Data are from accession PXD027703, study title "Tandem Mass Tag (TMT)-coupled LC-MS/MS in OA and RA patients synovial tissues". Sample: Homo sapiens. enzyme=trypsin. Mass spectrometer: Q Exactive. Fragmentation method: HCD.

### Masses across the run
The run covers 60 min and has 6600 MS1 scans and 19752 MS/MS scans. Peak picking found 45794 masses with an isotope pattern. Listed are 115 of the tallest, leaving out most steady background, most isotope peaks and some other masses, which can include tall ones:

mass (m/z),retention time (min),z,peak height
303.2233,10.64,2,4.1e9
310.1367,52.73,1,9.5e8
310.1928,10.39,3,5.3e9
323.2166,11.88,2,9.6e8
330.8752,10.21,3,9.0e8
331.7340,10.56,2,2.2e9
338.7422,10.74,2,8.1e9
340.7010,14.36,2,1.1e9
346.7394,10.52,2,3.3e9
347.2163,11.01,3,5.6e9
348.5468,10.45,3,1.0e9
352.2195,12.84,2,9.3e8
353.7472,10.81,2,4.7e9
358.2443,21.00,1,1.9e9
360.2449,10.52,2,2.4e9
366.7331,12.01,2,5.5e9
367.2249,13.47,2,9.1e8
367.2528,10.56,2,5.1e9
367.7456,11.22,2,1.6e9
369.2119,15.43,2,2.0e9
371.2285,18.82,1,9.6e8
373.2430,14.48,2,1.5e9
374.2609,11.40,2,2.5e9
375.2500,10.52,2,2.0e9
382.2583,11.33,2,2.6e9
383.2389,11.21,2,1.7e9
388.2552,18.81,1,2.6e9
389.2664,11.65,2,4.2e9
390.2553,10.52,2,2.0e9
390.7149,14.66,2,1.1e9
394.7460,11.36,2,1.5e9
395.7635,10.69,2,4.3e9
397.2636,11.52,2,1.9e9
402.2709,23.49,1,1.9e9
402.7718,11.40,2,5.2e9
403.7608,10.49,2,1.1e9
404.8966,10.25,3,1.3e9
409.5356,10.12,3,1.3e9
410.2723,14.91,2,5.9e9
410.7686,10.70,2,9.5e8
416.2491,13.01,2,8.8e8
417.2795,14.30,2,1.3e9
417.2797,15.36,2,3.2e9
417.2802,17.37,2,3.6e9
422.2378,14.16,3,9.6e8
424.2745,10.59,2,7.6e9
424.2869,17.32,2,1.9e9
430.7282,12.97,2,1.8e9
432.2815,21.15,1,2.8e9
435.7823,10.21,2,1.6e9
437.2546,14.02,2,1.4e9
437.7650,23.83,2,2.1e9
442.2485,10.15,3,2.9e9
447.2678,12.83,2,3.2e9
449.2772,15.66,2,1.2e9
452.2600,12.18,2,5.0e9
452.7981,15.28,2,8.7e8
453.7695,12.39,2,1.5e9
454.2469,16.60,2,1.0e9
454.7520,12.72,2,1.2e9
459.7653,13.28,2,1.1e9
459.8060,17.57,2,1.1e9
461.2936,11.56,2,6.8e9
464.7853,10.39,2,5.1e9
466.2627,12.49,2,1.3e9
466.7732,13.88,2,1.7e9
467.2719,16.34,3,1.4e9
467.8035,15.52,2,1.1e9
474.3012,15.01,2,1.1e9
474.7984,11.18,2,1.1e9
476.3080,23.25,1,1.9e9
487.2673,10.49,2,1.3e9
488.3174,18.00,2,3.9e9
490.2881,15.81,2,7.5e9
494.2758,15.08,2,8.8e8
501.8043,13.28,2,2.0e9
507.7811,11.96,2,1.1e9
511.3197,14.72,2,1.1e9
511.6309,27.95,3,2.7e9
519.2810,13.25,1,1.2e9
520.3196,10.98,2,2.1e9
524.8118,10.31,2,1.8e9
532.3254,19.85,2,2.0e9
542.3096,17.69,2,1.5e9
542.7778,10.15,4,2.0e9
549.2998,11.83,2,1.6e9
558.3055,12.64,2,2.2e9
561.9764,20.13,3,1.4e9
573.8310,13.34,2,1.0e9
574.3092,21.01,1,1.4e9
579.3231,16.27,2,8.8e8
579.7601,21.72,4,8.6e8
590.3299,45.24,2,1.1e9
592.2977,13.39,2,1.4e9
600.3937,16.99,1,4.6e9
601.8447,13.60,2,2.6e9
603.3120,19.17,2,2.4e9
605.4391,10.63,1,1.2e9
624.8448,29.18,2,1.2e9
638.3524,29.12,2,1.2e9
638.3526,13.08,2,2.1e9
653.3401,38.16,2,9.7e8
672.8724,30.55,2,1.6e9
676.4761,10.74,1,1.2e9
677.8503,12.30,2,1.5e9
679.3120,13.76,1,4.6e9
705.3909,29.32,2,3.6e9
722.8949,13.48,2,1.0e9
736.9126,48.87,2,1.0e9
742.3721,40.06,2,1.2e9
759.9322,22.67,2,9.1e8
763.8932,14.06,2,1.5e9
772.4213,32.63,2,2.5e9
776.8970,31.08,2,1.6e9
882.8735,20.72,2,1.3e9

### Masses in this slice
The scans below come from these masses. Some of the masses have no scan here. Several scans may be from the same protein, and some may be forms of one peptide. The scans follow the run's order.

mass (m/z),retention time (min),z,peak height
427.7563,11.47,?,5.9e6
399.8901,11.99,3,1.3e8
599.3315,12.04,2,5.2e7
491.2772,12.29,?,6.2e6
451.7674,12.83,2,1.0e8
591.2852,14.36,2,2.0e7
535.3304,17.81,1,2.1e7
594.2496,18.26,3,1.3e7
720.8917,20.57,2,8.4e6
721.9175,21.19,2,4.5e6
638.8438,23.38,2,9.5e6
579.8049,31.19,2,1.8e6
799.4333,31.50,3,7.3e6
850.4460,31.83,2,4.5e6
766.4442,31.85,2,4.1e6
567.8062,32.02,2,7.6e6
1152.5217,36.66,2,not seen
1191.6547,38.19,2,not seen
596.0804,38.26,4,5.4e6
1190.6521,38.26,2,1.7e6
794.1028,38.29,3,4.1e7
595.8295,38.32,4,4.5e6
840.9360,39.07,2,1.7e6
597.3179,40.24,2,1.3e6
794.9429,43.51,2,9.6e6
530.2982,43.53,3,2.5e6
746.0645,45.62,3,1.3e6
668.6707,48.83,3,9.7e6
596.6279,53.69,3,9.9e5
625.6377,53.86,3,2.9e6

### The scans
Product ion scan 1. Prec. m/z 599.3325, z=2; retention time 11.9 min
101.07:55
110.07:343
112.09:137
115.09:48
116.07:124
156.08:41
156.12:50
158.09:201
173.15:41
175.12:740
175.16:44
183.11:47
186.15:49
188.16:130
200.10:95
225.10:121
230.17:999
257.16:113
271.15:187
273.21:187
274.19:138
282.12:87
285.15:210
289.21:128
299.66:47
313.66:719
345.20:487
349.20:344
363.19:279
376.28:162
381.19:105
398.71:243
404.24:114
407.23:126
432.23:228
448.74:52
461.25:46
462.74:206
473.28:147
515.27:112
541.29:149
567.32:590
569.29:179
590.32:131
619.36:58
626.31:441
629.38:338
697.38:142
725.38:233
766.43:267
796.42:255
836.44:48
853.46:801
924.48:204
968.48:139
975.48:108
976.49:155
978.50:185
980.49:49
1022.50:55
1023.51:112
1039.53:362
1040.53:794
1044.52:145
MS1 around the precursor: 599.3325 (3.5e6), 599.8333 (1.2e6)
Labelled peaks: y1 175.12 | y2 274.19 | y4 473.28 | y6 629.38 | y7 766.43 | y8 853.46 | b1 345.20 | b2 432.23 | b3 569.29 | b4 626.31 | b4 2+ 313.66 | b5 725.38 | b5 2+ 363.19 | b6 796.42 | b6 2+ 398.71 | b7 924.48 | b7 2+ 462.74 | y1-NH3 158.09 | y2-NH3 257.16 | y8-NH3 836.44 | a2 404.24 | a3 541.29 | a5 697.38 | prec-H2O 2+ 590.32 | AQ internal 200.10 | SH internal 225.10 | SHG internal 282.12 | SHGV internal 381.19 | immonium Q 101.07 | immonium H 110.07 | immonium R-NH3 112.09 | whole tag 230.17
Sequences that fit:
- (+229.16)-DSHGVAQVR (secure, 99%)

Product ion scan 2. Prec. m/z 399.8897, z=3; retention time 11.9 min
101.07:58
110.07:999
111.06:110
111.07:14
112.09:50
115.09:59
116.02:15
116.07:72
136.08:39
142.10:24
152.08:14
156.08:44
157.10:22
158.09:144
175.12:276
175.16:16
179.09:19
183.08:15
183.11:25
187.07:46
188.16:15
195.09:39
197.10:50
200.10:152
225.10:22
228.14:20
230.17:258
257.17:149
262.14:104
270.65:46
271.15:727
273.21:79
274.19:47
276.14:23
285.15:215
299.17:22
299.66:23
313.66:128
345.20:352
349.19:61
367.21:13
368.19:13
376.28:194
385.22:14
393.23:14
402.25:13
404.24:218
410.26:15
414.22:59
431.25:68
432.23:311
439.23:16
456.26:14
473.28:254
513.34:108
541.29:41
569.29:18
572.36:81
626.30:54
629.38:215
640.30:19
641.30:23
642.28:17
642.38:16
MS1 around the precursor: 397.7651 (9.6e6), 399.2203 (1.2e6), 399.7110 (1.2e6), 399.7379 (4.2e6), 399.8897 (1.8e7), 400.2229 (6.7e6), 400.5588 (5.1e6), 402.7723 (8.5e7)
Same neutral mass as scan 1, at another charge and at about the same time. Recurring here: scan 1's b1, b2, b3, b4 2+, y1, y2, y4 and y6.
Labelled peaks: y1 175.12 | y2 274.19 | y4 473.28 | y5 572.36 | y6 629.38 | b1 345.20 | b2 432.23 | b3 569.29 | b3 2+ 285.15 | b4 2+ 313.66 | y1-NH3 158.09 | y3-NH3 385.22 | y4-NH3 456.26 | b2-H2O 414.22 | b3-H2O 2+ 276.14 | a2 404.24 | a3 541.29 | GV internal 157.10 | HG internal 195.09 | SH-CO internal 197.10 | AQ internal 200.10 | SH internal 225.10 | QV internal 228.14 | VAQ internal 299.17 | immonium Q 101.07 | immonium H 110.07 | immonium R-NH3 112.09 | whole tag 230.17
Sequences that fit:
- (+229.16)-DSHGVAQVR (secure, 99%)

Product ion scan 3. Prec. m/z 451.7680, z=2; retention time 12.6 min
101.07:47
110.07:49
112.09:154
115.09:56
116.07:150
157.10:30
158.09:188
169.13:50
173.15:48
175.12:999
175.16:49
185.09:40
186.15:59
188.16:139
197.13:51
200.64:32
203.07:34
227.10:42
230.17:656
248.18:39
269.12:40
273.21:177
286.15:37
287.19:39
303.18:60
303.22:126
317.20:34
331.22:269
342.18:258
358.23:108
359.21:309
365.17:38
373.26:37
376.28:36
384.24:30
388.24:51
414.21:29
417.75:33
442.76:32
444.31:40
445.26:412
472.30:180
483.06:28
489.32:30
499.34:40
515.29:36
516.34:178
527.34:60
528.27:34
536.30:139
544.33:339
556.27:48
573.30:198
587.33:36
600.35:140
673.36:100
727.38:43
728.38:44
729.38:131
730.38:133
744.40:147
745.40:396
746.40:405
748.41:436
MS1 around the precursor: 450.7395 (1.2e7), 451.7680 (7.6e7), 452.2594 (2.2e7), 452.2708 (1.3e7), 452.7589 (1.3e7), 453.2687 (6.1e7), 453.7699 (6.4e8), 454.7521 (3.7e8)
Labelled peaks: -
Sequences that fit: unassigned

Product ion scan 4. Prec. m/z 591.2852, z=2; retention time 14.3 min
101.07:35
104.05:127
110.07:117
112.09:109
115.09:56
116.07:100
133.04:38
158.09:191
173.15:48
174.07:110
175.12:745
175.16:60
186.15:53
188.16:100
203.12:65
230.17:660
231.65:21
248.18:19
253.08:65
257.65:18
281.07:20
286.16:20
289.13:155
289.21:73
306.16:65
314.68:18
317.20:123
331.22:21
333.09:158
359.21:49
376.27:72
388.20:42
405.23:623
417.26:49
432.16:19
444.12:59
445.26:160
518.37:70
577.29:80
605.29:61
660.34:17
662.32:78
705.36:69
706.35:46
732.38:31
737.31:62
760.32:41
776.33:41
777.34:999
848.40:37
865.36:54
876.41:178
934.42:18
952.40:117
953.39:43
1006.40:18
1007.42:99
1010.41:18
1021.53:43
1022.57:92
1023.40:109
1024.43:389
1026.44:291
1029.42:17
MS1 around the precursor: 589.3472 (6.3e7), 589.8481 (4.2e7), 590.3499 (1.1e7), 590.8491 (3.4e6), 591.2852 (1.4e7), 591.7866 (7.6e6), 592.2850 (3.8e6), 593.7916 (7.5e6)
Labelled peaks: y1 175.12 | y2 306.16 | y3 405.23 | y6 737.31 | y7 865.36 | b1 317.20 | b2 445.26 | b3 605.29 | b4 662.32 | b5 777.34 | b6 876.41 | y1-NH3 158.09 | y2-NH3 289.13 | y3-NH3 388.20 | b5-NH3 760.32 | a1 289.21 | a2 417.26 | C(+57.02)GD internal 333.09 | C(+57.02)GDV internal 432.16 | immonium Q 101.07 | immonium M 104.05 | immonium R-NH3 112.09 | immonium C(cam) 133.04 | whole tag 230.17
Sequences that fit:
- (+229.16)-SQC(+57.02)GDVMR (secure, 99%)

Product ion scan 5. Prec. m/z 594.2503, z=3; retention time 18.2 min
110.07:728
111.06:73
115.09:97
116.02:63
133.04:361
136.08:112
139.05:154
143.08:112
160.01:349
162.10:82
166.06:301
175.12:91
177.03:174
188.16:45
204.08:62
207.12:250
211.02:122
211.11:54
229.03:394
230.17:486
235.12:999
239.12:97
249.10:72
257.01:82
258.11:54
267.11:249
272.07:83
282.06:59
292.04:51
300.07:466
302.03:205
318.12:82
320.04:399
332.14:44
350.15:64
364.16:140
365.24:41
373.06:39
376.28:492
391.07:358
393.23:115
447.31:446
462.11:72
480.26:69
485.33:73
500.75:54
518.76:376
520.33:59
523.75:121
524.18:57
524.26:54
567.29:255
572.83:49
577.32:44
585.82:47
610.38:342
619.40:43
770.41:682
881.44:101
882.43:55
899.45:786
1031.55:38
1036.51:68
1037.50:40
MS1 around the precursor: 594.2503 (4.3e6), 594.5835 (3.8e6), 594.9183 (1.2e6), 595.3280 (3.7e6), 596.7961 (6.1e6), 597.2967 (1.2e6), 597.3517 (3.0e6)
Labelled peaks: -
Sequences that fit: none found

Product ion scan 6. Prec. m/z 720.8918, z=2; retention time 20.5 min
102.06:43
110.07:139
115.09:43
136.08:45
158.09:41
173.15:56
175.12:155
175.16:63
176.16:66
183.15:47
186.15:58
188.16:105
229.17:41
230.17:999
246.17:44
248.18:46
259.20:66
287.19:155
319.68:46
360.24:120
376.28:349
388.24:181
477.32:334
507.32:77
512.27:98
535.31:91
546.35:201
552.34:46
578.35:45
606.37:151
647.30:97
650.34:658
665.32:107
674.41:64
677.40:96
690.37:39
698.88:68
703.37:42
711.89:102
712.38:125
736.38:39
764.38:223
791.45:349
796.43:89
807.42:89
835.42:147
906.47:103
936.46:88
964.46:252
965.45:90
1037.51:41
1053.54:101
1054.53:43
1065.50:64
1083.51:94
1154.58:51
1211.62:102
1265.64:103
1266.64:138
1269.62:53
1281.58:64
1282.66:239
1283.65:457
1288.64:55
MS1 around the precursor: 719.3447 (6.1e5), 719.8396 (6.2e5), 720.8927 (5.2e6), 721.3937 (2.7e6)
Labelled peaks: y1 376.28 | y2 477.32 | y3 606.37 | y4 677.40 | y5 791.45 | y6 906.47 | y7 1053.54 | y8 1154.58 | b1 287.19 | b2 388.24 | b3 535.31 | b4 650.34 | b5 764.38 | b6 835.42 | b7 964.46 | b8 1065.50 | a1 259.20 | a2 360.24 | a3 507.32 | a5 736.38 | a6 807.42 | a7 936.46 | a8 1037.51 | prec-H2O 2+ 711.89 | prec-NH3 2+ 712.38 | immonium E 102.06 | whole tag 230.17
Sequences that fit:
- (+229.16)-GTFDNAETK(+229.16) (secure, 99%)

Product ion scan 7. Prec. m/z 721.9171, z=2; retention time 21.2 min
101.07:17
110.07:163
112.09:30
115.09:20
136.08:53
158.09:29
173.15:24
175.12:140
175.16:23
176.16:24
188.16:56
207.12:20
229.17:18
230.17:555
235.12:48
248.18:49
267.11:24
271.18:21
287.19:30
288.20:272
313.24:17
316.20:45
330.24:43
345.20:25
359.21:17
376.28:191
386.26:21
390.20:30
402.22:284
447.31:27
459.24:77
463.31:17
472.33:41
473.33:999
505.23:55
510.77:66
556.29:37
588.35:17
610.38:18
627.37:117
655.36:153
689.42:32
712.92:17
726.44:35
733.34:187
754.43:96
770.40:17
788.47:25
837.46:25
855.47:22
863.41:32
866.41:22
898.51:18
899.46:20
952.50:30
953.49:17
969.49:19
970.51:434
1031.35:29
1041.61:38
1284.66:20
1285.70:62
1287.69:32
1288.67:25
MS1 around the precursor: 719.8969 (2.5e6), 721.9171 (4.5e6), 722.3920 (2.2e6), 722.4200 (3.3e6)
Labelled peaks: y1 376.28 | y2 473.33 | y3 588.35 | y5 788.47 | y8 1041.61 | b1 287.19 | b2 402.22 | b3 459.24 | b4 556.29 | b5 655.36 | b6 754.43 | b8 970.51 | b7-H2O 837.46 | b8-H2O 952.50 | a5 627.37 | a6 726.44 | prec-H2O 2+ 712.92 | whole tag 230.17
Sequences that fit:
- (+229.16)-GDGPVVTDPK(+229.16) (secure, 99%)

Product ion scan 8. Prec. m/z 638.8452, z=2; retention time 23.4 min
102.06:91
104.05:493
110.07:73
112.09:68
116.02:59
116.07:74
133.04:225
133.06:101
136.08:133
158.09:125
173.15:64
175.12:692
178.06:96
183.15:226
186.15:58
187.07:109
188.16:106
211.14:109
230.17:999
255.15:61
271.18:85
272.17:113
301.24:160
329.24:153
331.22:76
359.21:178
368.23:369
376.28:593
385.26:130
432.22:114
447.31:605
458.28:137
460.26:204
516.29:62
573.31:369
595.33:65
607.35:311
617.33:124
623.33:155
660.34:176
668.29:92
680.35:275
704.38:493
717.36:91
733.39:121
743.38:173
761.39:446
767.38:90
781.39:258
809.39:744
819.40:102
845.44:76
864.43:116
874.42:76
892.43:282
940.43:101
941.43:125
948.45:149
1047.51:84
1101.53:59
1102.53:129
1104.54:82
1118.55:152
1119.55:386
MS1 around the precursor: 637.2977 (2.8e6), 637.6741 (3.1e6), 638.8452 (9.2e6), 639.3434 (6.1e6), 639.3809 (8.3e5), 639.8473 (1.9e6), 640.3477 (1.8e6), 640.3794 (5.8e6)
Labelled peaks: y1 175.12 | y3 385.26 | y4 516.29 | y6 704.38 | y7 819.40 | y8 948.45 | b1 329.24 | b2 458.28 | b3 573.31 | b4 660.34 | b5 761.39 | b6 892.43 | y1-NH3 158.09 | y2-NH3 271.18 | y3-NH3 368.23 | b5-H2O 743.38 | b6-H2O 874.42 | a1 301.24 | a5 733.39 | a6 864.43 | immonium E 102.06 | immonium M 104.05 | immonium R-NH3 112.09 | whole tag 230.17
Sequences that fit:
- (+229.16)-VEDSTMPIR (secure, 99%)

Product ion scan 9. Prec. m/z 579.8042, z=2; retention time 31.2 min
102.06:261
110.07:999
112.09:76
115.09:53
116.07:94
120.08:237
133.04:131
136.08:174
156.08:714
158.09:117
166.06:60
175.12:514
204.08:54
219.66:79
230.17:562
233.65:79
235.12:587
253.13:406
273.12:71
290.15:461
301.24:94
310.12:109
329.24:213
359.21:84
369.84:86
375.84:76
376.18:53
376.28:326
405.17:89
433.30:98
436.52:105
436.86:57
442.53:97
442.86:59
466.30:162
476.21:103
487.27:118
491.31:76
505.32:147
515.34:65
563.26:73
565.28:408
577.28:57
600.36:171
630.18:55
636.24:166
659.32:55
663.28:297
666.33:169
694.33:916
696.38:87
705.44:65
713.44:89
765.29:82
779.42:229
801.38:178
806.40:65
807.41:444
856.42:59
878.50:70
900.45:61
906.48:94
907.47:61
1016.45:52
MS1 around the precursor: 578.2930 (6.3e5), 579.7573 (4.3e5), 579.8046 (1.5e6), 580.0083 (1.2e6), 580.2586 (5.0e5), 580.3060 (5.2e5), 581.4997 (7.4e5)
Labelled peaks: y1 156.08 | y2 253.13 | b3 565.28 | b4 694.33 | b5 807.41 | b6 906.48 | y2-H2O 235.12 | a4 666.33 | a5 779.42 | immonium E 102.06 | immonium H 110.07 | immonium Y 136.08 | whole tag 230.17
Sequences that fit:
- (+229.16)-GYDELVPH (probable, 95%)

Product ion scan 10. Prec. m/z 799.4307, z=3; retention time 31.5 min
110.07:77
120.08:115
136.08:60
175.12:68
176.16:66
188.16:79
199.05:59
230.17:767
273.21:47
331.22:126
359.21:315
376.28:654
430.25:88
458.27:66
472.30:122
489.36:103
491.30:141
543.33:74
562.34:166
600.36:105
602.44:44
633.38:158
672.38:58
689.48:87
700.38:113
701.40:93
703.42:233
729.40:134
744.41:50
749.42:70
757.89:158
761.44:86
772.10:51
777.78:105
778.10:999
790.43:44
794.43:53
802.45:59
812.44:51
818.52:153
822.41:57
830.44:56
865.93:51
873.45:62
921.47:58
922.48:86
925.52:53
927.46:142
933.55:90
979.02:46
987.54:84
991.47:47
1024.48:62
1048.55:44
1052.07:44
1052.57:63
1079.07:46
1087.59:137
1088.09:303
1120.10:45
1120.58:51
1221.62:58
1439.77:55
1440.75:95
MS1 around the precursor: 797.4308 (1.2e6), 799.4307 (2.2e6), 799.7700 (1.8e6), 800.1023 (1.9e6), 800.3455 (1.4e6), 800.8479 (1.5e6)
Labelled peaks: y1 376.28 | y2 489.36 | y3 602.44 | y4 689.48 | y5 818.52 | y6 933.55 | y8 2+ 703.42 | b1 359.21 | b2 472.30 | b3 600.36 | b4 729.40 | b6 991.47 | y6-H2O 2+ 458.27 | b5-CH4SO 812.44 | b6-CH4SO 927.46 | a1 331.22 | a4 701.40 | prec-CH4SO 3+ 778.10 | whole tag 230.17
Sequences that fit:
- (+229.16)-ELQEM(+15.99)DK(+229.16)DDESLIK(+229.16) (secure, 99%)
Another precursor seems to contribute: (+229.16)-EAIEGTYIDK(+229.16), 2+, precursor 798.95. Ions: y2 491.30 | b3 543.33 | b4 672.38 | b6 830.44 | y6 925.52 | b9 1221.62

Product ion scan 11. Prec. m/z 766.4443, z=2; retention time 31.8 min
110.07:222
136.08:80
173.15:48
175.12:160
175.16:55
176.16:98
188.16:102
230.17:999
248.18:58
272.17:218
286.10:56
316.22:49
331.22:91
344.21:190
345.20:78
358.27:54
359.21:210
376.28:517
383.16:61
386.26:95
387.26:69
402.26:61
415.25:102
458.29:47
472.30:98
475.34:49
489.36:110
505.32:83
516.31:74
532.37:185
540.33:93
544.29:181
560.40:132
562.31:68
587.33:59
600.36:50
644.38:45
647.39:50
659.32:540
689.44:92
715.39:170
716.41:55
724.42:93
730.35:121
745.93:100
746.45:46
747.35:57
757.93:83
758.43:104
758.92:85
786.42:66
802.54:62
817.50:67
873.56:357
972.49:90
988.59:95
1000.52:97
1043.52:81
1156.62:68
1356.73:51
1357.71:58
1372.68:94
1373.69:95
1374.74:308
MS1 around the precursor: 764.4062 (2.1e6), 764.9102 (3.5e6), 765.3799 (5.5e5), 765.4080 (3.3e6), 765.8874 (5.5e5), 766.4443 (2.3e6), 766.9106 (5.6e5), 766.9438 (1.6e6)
Labelled peaks: y1 376.28 | y2 489.36 | y3 560.40 | y4 689.44 | y6 873.56 | y7 988.59 | b1 344.21 | b2 415.25 | b3 544.29 | b4 659.32 | b5 730.35 | b7 972.49 | b8 1043.52 | b9 1156.62 | y1-H2O 358.27 | a1 316.22 | a2 387.26 | prec-NH3 2+ 757.93 | whole tag 230.17 | prec-NH3 2+ 13C 758.43
Sequences that fit:
- (+229.16)-NAEN(+0.98)AIEALK(+229.16) (secure, 99%)

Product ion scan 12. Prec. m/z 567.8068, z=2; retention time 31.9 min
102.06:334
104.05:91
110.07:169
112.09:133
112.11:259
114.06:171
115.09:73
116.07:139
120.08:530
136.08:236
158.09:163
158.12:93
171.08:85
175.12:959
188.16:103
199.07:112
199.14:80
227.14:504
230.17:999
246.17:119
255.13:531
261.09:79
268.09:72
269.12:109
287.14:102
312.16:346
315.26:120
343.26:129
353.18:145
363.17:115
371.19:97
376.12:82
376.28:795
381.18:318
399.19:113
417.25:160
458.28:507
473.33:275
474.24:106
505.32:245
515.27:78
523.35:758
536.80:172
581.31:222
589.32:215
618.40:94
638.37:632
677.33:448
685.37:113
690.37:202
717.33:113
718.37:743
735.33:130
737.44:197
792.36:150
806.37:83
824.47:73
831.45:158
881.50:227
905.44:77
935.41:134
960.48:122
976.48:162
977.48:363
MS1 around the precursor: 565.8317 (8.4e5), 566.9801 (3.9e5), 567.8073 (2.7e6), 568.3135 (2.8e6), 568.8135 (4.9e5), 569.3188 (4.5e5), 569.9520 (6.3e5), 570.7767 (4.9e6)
Labelled peaks: y1 175.12 | y3 417.25 | y5 677.33 | y6 792.36 | b1 343.26 | b2 458.28 | b3 589.32 | b4 718.37 | b5 831.45 | y1-NH3 158.09 | y2-NH3 287.14 | a1 315.26 | a4 690.37 | DME internal 376.12 | immonium E 102.06 | immonium M 104.05 | immonium R-NH3 112.09 | whole tag 230.17
Sequences that fit:
- (+229.16)-LDMEIER (secure, 99%)

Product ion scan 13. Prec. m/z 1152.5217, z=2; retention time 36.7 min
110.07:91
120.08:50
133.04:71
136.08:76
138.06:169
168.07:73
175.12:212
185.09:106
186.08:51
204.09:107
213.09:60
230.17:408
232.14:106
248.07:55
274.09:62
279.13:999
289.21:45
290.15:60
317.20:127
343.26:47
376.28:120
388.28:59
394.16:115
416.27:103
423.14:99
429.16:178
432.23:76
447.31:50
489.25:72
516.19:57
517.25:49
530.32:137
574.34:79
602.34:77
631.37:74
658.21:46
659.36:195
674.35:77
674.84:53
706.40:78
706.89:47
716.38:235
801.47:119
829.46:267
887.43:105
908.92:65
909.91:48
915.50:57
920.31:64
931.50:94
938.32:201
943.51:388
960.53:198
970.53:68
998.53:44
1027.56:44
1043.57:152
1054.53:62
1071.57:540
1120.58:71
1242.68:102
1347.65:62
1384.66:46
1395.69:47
Labelled peaks: -
Sequences that fit: no confident match

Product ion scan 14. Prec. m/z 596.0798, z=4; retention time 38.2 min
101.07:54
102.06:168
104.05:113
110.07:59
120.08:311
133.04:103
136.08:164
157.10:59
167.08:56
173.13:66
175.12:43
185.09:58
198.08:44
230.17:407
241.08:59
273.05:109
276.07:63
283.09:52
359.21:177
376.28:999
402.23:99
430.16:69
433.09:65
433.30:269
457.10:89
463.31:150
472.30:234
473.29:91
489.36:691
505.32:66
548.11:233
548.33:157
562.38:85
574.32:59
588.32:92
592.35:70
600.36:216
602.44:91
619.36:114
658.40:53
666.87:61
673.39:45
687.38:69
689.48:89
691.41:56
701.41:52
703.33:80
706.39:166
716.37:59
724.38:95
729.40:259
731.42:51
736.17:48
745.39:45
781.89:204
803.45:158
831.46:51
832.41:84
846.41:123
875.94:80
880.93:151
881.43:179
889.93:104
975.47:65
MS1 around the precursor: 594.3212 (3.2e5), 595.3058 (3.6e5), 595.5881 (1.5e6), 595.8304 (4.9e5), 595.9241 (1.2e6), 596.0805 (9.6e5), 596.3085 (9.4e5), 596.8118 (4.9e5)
Labelled peaks: y1 376.28 | y2 489.36 | y3 602.44 | y4 689.48 | b1 359.21 | b2 472.30 | b3 600.36 | b4 729.40 | b6 975.47 | b7 2+ 666.87 | b8 2+ 724.38 | b9 2+ 781.89 | b10 2+ 846.41 | b11 2+ 889.93 | b11-H2O 2+ 880.93 | b11-NH3 2+ 881.43 | a4 701.41 | DK(+229.16) internal 473.29 | DK(+229.16)D internal 588.32 | immonium Q 101.07 | immonium E 102.06 | immonium M 104.05 | whole tag 230.17
Sequences that fit:
- (+229.16)-ELQEMDK(+229.16)DDESLIK(+229.16) via the M+1 peak (secure, 99%)

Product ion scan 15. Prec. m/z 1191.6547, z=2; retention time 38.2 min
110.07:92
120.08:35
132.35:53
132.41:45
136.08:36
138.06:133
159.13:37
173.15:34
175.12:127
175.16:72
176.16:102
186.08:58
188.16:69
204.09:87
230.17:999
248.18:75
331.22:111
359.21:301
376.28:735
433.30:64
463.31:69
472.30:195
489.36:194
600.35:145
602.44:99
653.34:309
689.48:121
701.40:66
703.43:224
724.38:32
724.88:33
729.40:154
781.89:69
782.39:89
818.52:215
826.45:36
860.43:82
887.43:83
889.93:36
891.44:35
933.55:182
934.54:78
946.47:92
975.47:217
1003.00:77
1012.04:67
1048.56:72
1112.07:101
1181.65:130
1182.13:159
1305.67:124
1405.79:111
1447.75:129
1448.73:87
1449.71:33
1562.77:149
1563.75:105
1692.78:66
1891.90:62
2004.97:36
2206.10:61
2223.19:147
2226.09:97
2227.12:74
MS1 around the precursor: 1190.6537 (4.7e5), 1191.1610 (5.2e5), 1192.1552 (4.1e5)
Labelled peaks: y1 376.28 | y2 489.36 | y3 602.44 | y4 689.48 | y5 818.52 | y6 933.55 | y7 1048.56 | y8 2+ 703.43 | y10 2+ 826.45 | b1 359.21 | b2 472.30 | b3 600.35 | b4 729.40 | b5 860.43 | b6 975.47 | b8 1447.75 | b8 2+ 724.38 | b9 1562.77 | b9 2+ 781.89 | b11 2+ 889.93 | b12 2+ 946.47 | b13 2+ 1003.00 | a1 331.22 | prec-H2O 2+ 1181.65 | prec-NH3 2+ 1182.13 | whole tag 230.17 | b8 2+ 13C 724.88 | b9 2+ 13C 782.39
Sequences that fit:
- (+229.16)-ELQEMDK(+229.16)DDESLIK(+229.16) via the M+2 peak (secure, 99%)

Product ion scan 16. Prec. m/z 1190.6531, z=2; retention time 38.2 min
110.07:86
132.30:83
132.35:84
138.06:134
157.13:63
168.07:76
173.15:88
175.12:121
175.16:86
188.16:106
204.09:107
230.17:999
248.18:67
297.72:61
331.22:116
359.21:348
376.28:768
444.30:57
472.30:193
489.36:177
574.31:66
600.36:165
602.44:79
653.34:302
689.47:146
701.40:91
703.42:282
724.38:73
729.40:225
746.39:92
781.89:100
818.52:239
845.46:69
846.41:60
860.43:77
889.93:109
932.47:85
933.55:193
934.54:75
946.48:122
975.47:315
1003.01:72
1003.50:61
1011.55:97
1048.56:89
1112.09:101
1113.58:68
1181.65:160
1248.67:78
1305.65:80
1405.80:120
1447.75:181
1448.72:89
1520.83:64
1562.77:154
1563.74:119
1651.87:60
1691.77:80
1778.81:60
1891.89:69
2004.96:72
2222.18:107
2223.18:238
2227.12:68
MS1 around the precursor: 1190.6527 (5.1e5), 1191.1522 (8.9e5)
Against scan 10, this peptide measures about 15.98 Da lighter. The peaks in common include scan 10's b4, y1, y2, y3, y4, y5, y6 and y8 2+. Shifted by that mass: scan 10's b6 to 975.47.
Labelled peaks: y1 376.28 | y2 489.36 | y3 602.44 | y4 689.47 | y5 818.52 | y6 933.55 | y7 1048.56 | y8 2+ 703.42 | y9 1520.83 | y13 2+ 1011.55 | b1 359.21 | b2 472.30 | b3 600.36 | b4 729.40 | b5 860.43 | b6 975.47 | b8 1447.75 | b8 2+ 724.38 | b9 1562.77 | b9 2+ 781.89 | b10 2+ 846.41 | b11 2+ 889.93 | b12 2+ 946.48 | b13 2+ 1003.01 | a1 331.22 | a2 444.30 | a4 701.40 | prec-H2O 2+ 1181.65 | whole tag 230.17
Sequences that fit:
- (+229.16)-ELQEMDK(+229.16)DDESLIK(+229.16) (secure, 99%)

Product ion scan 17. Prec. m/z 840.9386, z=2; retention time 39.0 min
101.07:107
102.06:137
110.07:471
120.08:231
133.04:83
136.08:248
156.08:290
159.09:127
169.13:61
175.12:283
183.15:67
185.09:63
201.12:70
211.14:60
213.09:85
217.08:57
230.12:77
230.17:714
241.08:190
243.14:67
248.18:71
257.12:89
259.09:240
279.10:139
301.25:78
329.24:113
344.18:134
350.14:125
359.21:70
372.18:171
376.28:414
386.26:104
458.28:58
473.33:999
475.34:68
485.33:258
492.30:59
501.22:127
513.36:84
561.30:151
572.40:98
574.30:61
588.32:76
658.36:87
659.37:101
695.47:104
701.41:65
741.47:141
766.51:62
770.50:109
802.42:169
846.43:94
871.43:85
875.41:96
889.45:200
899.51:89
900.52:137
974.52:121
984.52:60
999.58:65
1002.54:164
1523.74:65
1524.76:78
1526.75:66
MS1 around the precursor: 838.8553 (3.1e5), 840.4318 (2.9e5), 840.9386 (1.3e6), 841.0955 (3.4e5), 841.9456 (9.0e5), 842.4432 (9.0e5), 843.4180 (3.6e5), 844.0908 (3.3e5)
Labelled peaks: y1 175.12 | y4 492.30 | b1 329.24 | b2 458.28 | a1 301.25 | immonium E 102.06 | immonium F 120.08 | whole tag 230.17
Sequences that fit:
- (+229.16)-VEESGLESEGIFR (probable, 90%)

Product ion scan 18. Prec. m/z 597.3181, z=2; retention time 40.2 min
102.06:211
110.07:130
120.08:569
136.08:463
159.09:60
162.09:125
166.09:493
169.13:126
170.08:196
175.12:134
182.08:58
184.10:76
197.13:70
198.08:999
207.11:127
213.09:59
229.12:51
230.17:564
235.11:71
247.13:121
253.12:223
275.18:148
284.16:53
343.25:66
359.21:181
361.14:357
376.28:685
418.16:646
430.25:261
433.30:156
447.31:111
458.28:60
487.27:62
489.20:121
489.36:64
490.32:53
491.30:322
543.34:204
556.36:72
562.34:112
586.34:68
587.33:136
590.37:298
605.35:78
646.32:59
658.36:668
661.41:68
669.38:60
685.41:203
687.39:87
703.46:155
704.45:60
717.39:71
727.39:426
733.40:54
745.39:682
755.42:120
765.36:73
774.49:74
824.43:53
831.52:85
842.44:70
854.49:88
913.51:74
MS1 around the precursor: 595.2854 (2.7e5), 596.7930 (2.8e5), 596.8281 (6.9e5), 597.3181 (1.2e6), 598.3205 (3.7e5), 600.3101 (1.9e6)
Labelled peaks: y1 166.09 | y2 253.12 | b1 359.21 | b2 430.25 | b3 543.34 | b4 658.36 | b5 745.39 | b6 842.44 | y2-H2O 235.11 | b5-H2O 727.39 | a5 717.39 | SPV internal 284.16 | immonium E 102.06 | immonium F 120.08 | whole tag 230.17
Sequences that fit:
- (+229.16)-EAIDSPVSF (secure, 99%)

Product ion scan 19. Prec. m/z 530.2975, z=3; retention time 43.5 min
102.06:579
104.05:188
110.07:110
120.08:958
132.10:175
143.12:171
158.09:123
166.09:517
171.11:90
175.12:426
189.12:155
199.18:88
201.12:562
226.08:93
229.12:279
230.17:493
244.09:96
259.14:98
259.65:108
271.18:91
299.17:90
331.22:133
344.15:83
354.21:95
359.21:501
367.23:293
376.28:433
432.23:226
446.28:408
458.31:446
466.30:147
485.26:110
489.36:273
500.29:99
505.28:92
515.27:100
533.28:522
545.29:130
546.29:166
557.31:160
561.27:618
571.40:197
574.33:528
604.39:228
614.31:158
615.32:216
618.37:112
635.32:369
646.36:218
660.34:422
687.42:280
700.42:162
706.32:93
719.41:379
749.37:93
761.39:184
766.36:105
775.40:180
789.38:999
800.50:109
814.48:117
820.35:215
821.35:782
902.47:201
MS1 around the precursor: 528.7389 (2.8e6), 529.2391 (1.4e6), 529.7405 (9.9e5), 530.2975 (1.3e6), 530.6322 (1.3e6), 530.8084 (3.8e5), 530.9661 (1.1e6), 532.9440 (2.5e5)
Labelled peaks: y1 175.12 | y4 458.31 | y5 571.40 | y7 814.48 | b1 359.21 | b3 533.28 | b4 646.36 | b5 775.40 | y1-NH3 158.09 | y2-NH3 271.18 | b3-H2O 515.27 | a1 331.22 | a3 505.28 | a4 618.37 | immonium E 102.06 | whole tag 230.17
Sequences that fit:
- (+229.16)-ESSIENEIAVLR (secure, 99%)

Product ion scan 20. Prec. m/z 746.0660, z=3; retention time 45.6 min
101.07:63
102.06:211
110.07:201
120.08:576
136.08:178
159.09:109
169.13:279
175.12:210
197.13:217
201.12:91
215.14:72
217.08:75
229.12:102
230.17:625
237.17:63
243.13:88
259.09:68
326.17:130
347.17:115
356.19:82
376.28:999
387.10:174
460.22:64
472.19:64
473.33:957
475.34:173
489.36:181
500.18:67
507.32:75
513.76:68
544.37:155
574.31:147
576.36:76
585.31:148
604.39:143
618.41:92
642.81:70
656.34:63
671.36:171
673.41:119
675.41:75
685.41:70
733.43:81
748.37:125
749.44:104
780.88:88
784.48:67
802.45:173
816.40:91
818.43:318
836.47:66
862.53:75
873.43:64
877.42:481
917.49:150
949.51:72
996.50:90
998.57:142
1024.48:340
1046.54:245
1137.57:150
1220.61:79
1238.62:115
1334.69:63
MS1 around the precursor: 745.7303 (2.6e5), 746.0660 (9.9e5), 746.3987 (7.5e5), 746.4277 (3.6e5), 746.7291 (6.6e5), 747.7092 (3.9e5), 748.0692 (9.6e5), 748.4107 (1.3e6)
Labelled peaks: y1 376.28 | y2 473.33 | y2 2+ 237.17 | y3 544.37 | y4 673.41 | y5 802.45 | y7 998.57 | b3 585.31 | b4 748.37 | b5 877.42 | b6 1024.48 | b7 1137.57 | b8 1238.62 | b8-H2O 1220.61 | PV-CO internal 169.13 | PV internal 197.13 | VE-CO internal 201.12 | LT internal 215.14 | VE internal 229.12 | EE internal 259.09 | PVE internal 326.17 | immonium E 102.06 | immonium F 120.08 | immonium Y 136.08 | whole tag 230.17
Sequences that fit:
- (+229.16)-PEEYEFLTPVEEAPK(+229.16) (secure, 99%)

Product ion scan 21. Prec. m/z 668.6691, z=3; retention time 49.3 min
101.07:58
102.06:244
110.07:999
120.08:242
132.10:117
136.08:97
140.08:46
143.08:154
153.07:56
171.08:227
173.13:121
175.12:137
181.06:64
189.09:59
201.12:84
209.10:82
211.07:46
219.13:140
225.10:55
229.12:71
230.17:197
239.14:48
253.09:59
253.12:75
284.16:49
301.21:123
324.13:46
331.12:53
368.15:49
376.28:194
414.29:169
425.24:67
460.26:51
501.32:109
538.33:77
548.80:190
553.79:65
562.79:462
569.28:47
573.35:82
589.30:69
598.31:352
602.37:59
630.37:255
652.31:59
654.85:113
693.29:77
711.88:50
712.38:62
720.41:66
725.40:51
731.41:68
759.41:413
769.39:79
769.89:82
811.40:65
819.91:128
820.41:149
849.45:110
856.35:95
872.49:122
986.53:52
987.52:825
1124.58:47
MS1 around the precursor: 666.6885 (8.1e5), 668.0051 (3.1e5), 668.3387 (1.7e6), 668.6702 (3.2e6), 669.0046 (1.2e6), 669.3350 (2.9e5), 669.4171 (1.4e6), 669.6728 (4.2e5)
Labelled peaks: y1 132.10 | y2 219.13 | b1 301.21 | b2 414.29 | b3 501.32 | b4 630.37 | b5 759.41 | b6 872.49 | b7 987.52 | b8 1124.58 | b8 2+ 562.79 | b9 2+ 598.31 | b10 2+ 654.85 | b11 2+ 711.88 | b12 2+ 769.39 | y2-H2O 201.12 | b8-H2O 2+ 553.79 | a4 602.37 | a5 731.41 | TS-H2O internal 171.08 | TS internal 189.09 | HA internal 209.10 | DH-CO internal 225.10 | LD internal 229.12 | DH internal 253.09 | DHA internal 324.13 | immonium E 102.06 | immonium H 110.07 | whole tag 230.17 | b11 2+ 13C 712.38 | b12 2+ 13C 769.89
Sequences that fit:
- (+229.16)-AISEELDHALNDM(+15.99)TSI (secure, 99%)
Another precursor seems to contribute: (+229.16)-ETIFELEDQVEQHR, 3+, precursor 668.01. Ions: y1 175.12 | b2 460.26 | y4 569.28 | b3 573.35 | b4 720.41 | b5 849.45

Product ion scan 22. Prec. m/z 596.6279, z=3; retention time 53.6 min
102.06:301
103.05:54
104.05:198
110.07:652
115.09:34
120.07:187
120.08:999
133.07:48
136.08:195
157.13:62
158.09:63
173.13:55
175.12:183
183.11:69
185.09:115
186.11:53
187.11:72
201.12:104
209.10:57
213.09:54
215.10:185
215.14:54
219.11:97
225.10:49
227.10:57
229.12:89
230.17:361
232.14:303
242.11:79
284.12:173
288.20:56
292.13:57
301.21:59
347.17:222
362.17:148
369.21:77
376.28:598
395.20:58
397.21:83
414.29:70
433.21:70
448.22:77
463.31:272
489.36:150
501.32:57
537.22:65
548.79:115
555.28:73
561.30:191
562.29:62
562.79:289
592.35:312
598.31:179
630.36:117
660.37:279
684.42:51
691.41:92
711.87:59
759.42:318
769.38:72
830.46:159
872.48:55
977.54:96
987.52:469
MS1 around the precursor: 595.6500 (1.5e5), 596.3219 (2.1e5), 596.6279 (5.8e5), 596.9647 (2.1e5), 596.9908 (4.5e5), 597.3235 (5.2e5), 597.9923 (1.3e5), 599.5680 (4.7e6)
Compared with scan 21, the neutral mass is about 216.12 Da lighter. Shared peaks include that scan's b4, b5, b6, b7, b8 2+, b9 2+, b11 2+ and b12 2+.
Labelled peaks: y1 120.07 | b1 301.21 | b2 414.29 | b3 501.32 | b4 630.36 | b5 759.42 | b6 872.48 | b7 987.52 | b8 2+ 562.79 | b9 2+ 598.31 | b11 2+ 711.87 | b12 2+ 769.38 | y1-H2O 102.06 | immonium M 104.05 | immonium H 110.07 | whole tag 230.17
Sequences that fit:
- (+229.16)-AISEELDHALNDMT (secure, 99%)

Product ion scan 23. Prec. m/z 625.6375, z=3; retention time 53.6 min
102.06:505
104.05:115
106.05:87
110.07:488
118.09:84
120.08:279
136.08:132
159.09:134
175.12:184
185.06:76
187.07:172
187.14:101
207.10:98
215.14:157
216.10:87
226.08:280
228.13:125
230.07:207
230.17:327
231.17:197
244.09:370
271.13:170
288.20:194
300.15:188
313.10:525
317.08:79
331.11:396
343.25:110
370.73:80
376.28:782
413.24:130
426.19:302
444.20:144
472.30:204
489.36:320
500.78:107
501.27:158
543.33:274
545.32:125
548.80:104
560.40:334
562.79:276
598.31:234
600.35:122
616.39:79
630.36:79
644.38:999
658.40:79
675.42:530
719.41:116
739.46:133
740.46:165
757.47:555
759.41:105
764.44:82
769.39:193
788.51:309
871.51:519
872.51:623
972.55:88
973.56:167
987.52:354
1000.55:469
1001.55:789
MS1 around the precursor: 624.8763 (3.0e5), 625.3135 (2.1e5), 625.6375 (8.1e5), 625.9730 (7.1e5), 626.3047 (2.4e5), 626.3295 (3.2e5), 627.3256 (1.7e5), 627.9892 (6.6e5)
Against scan 22, this peptide measures about 87.03 Da heavier. Shared peaks include scan 22's b4, b5, b7, b8 2+, b9 2+ and b12 2+. Moved by the same mass: scan 22's y1 to 207.10 (y2 here).
Labelled peaks: y1 106.05 | y2 207.10 | b4 630.36 | b5 759.41 | b7 987.52 | b8 2+ 562.79 | b9 2+ 598.31 | b12 2+ 769.39 | immonium E 102.06 | immonium M 104.05 | immonium H 110.07 | whole tag 230.17
Sequences that fit:
- (+229.16)-AISEELDHALNDMTS (favoured, 80%)
- other (outside chance, 20%)

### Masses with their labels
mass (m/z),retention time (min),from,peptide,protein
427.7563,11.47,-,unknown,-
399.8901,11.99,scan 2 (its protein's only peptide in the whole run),(+229.16)-DSHGVAQVR,RPS13 (rests on one peptide)
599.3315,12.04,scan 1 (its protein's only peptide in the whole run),(+229.16)-DSHGVAQVR,RPS13 (rests on one peptide)
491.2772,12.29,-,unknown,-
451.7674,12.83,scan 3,unknown,-
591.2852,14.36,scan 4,(+229.16)-SQC(+57.02)GDVMR,MYL6 (or a close relative)
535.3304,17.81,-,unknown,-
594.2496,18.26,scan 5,unknown,-
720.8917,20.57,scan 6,(+229.16)-GTFDNAETK(+229.16),DYNC1H1
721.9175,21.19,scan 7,(+229.16)-GDGPVVTDPK(+229.16),ARHGDIB
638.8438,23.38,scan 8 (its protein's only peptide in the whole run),(+229.16)-VEDSTMPIR,HP1BP3 (rests on one peptide)
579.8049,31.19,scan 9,(+229.16)-GYDELVPH,AGL
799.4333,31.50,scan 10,(+229.16)-ELQEM(+15.99)DK(+229.16)DDESLIK(+229.16),ARHGDIB
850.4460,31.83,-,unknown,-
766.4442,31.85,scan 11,(+229.16)-NAEN(+0.98)AIEALK(+229.16),ATP2A2 (or a close relative)
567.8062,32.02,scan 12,(+229.16)-LDMEIER,DYNC1H1
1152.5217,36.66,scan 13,unknown,-
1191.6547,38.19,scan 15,(+229.16)-ELQEMDK(+229.16)DDESLIK(+229.16) via the M+2 peak,ARHGDIB
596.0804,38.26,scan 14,(+229.16)-ELQEMDK(+229.16)DDESLIK(+229.16) via the M+1 peak,ARHGDIB
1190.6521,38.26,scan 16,(+229.16)-ELQEMDK(+229.16)DDESLIK(+229.16),ARHGDIB
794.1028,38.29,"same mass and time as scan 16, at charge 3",(+229.16)-ELQEMDK(+229.16)DDESLIK(+229.16),ARHGDIB
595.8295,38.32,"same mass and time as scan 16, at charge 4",(+229.16)-ELQEMDK(+229.16)DDESLIK(+229.16),ARHGDIB
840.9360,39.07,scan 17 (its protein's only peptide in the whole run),(+229.16)-VEESGLESEGIFR,ARHGAP28 (rests on one peptide)
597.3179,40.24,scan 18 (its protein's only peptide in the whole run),(+229.16)-EAIDSPVSF,UPF1 (rests on one peptide)
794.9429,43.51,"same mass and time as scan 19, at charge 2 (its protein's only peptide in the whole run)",(+229.16)-ESSIENEIAVLR,CAMK1D (rests on one peptide)
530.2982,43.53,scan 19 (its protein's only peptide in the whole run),(+229.16)-ESSIENEIAVLR,CAMK1D (rests on one peptide)
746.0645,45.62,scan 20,(+229.16)-PEEYEFLTPVEEAPK(+229.16),ARHGDIB
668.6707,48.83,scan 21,(+229.16)-AISEELDHALNDM(+15.99)TSI,TPM1 (or a close relative)
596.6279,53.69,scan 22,(+229.16)-AISEELDHALNDMT,TPM1 (or a close relative)
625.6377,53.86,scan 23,(+229.16)-AISEELDHALNDMTS (uncertain),"TPM1 (or a close relative), if the peptide is right"

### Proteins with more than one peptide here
- Scans 6 and 12: 2 peptides of Cytoplasmic dynein 1 heavy chain 1 (DYNC1H1, Q14204). These scans cover residues 903-909 and 1091-1099 of its 4646 residues.
- Scans 7, 10, 14, 15, 16 and 20: 3 peptides of Rho GDP-dissociation inhibitor 2 (ARHGDIB, P52566). These scans cover residues 34-47, 54-63 and 150-164 of its 201 residues.
- Scans 21 and 22: 2 peptides of Tropomyosin alpha-1 chain (TPM1, P09493). These scans cover residues 269-284 of its 284 residues. Each could also come from a close relative. Scan 23 may belong here too.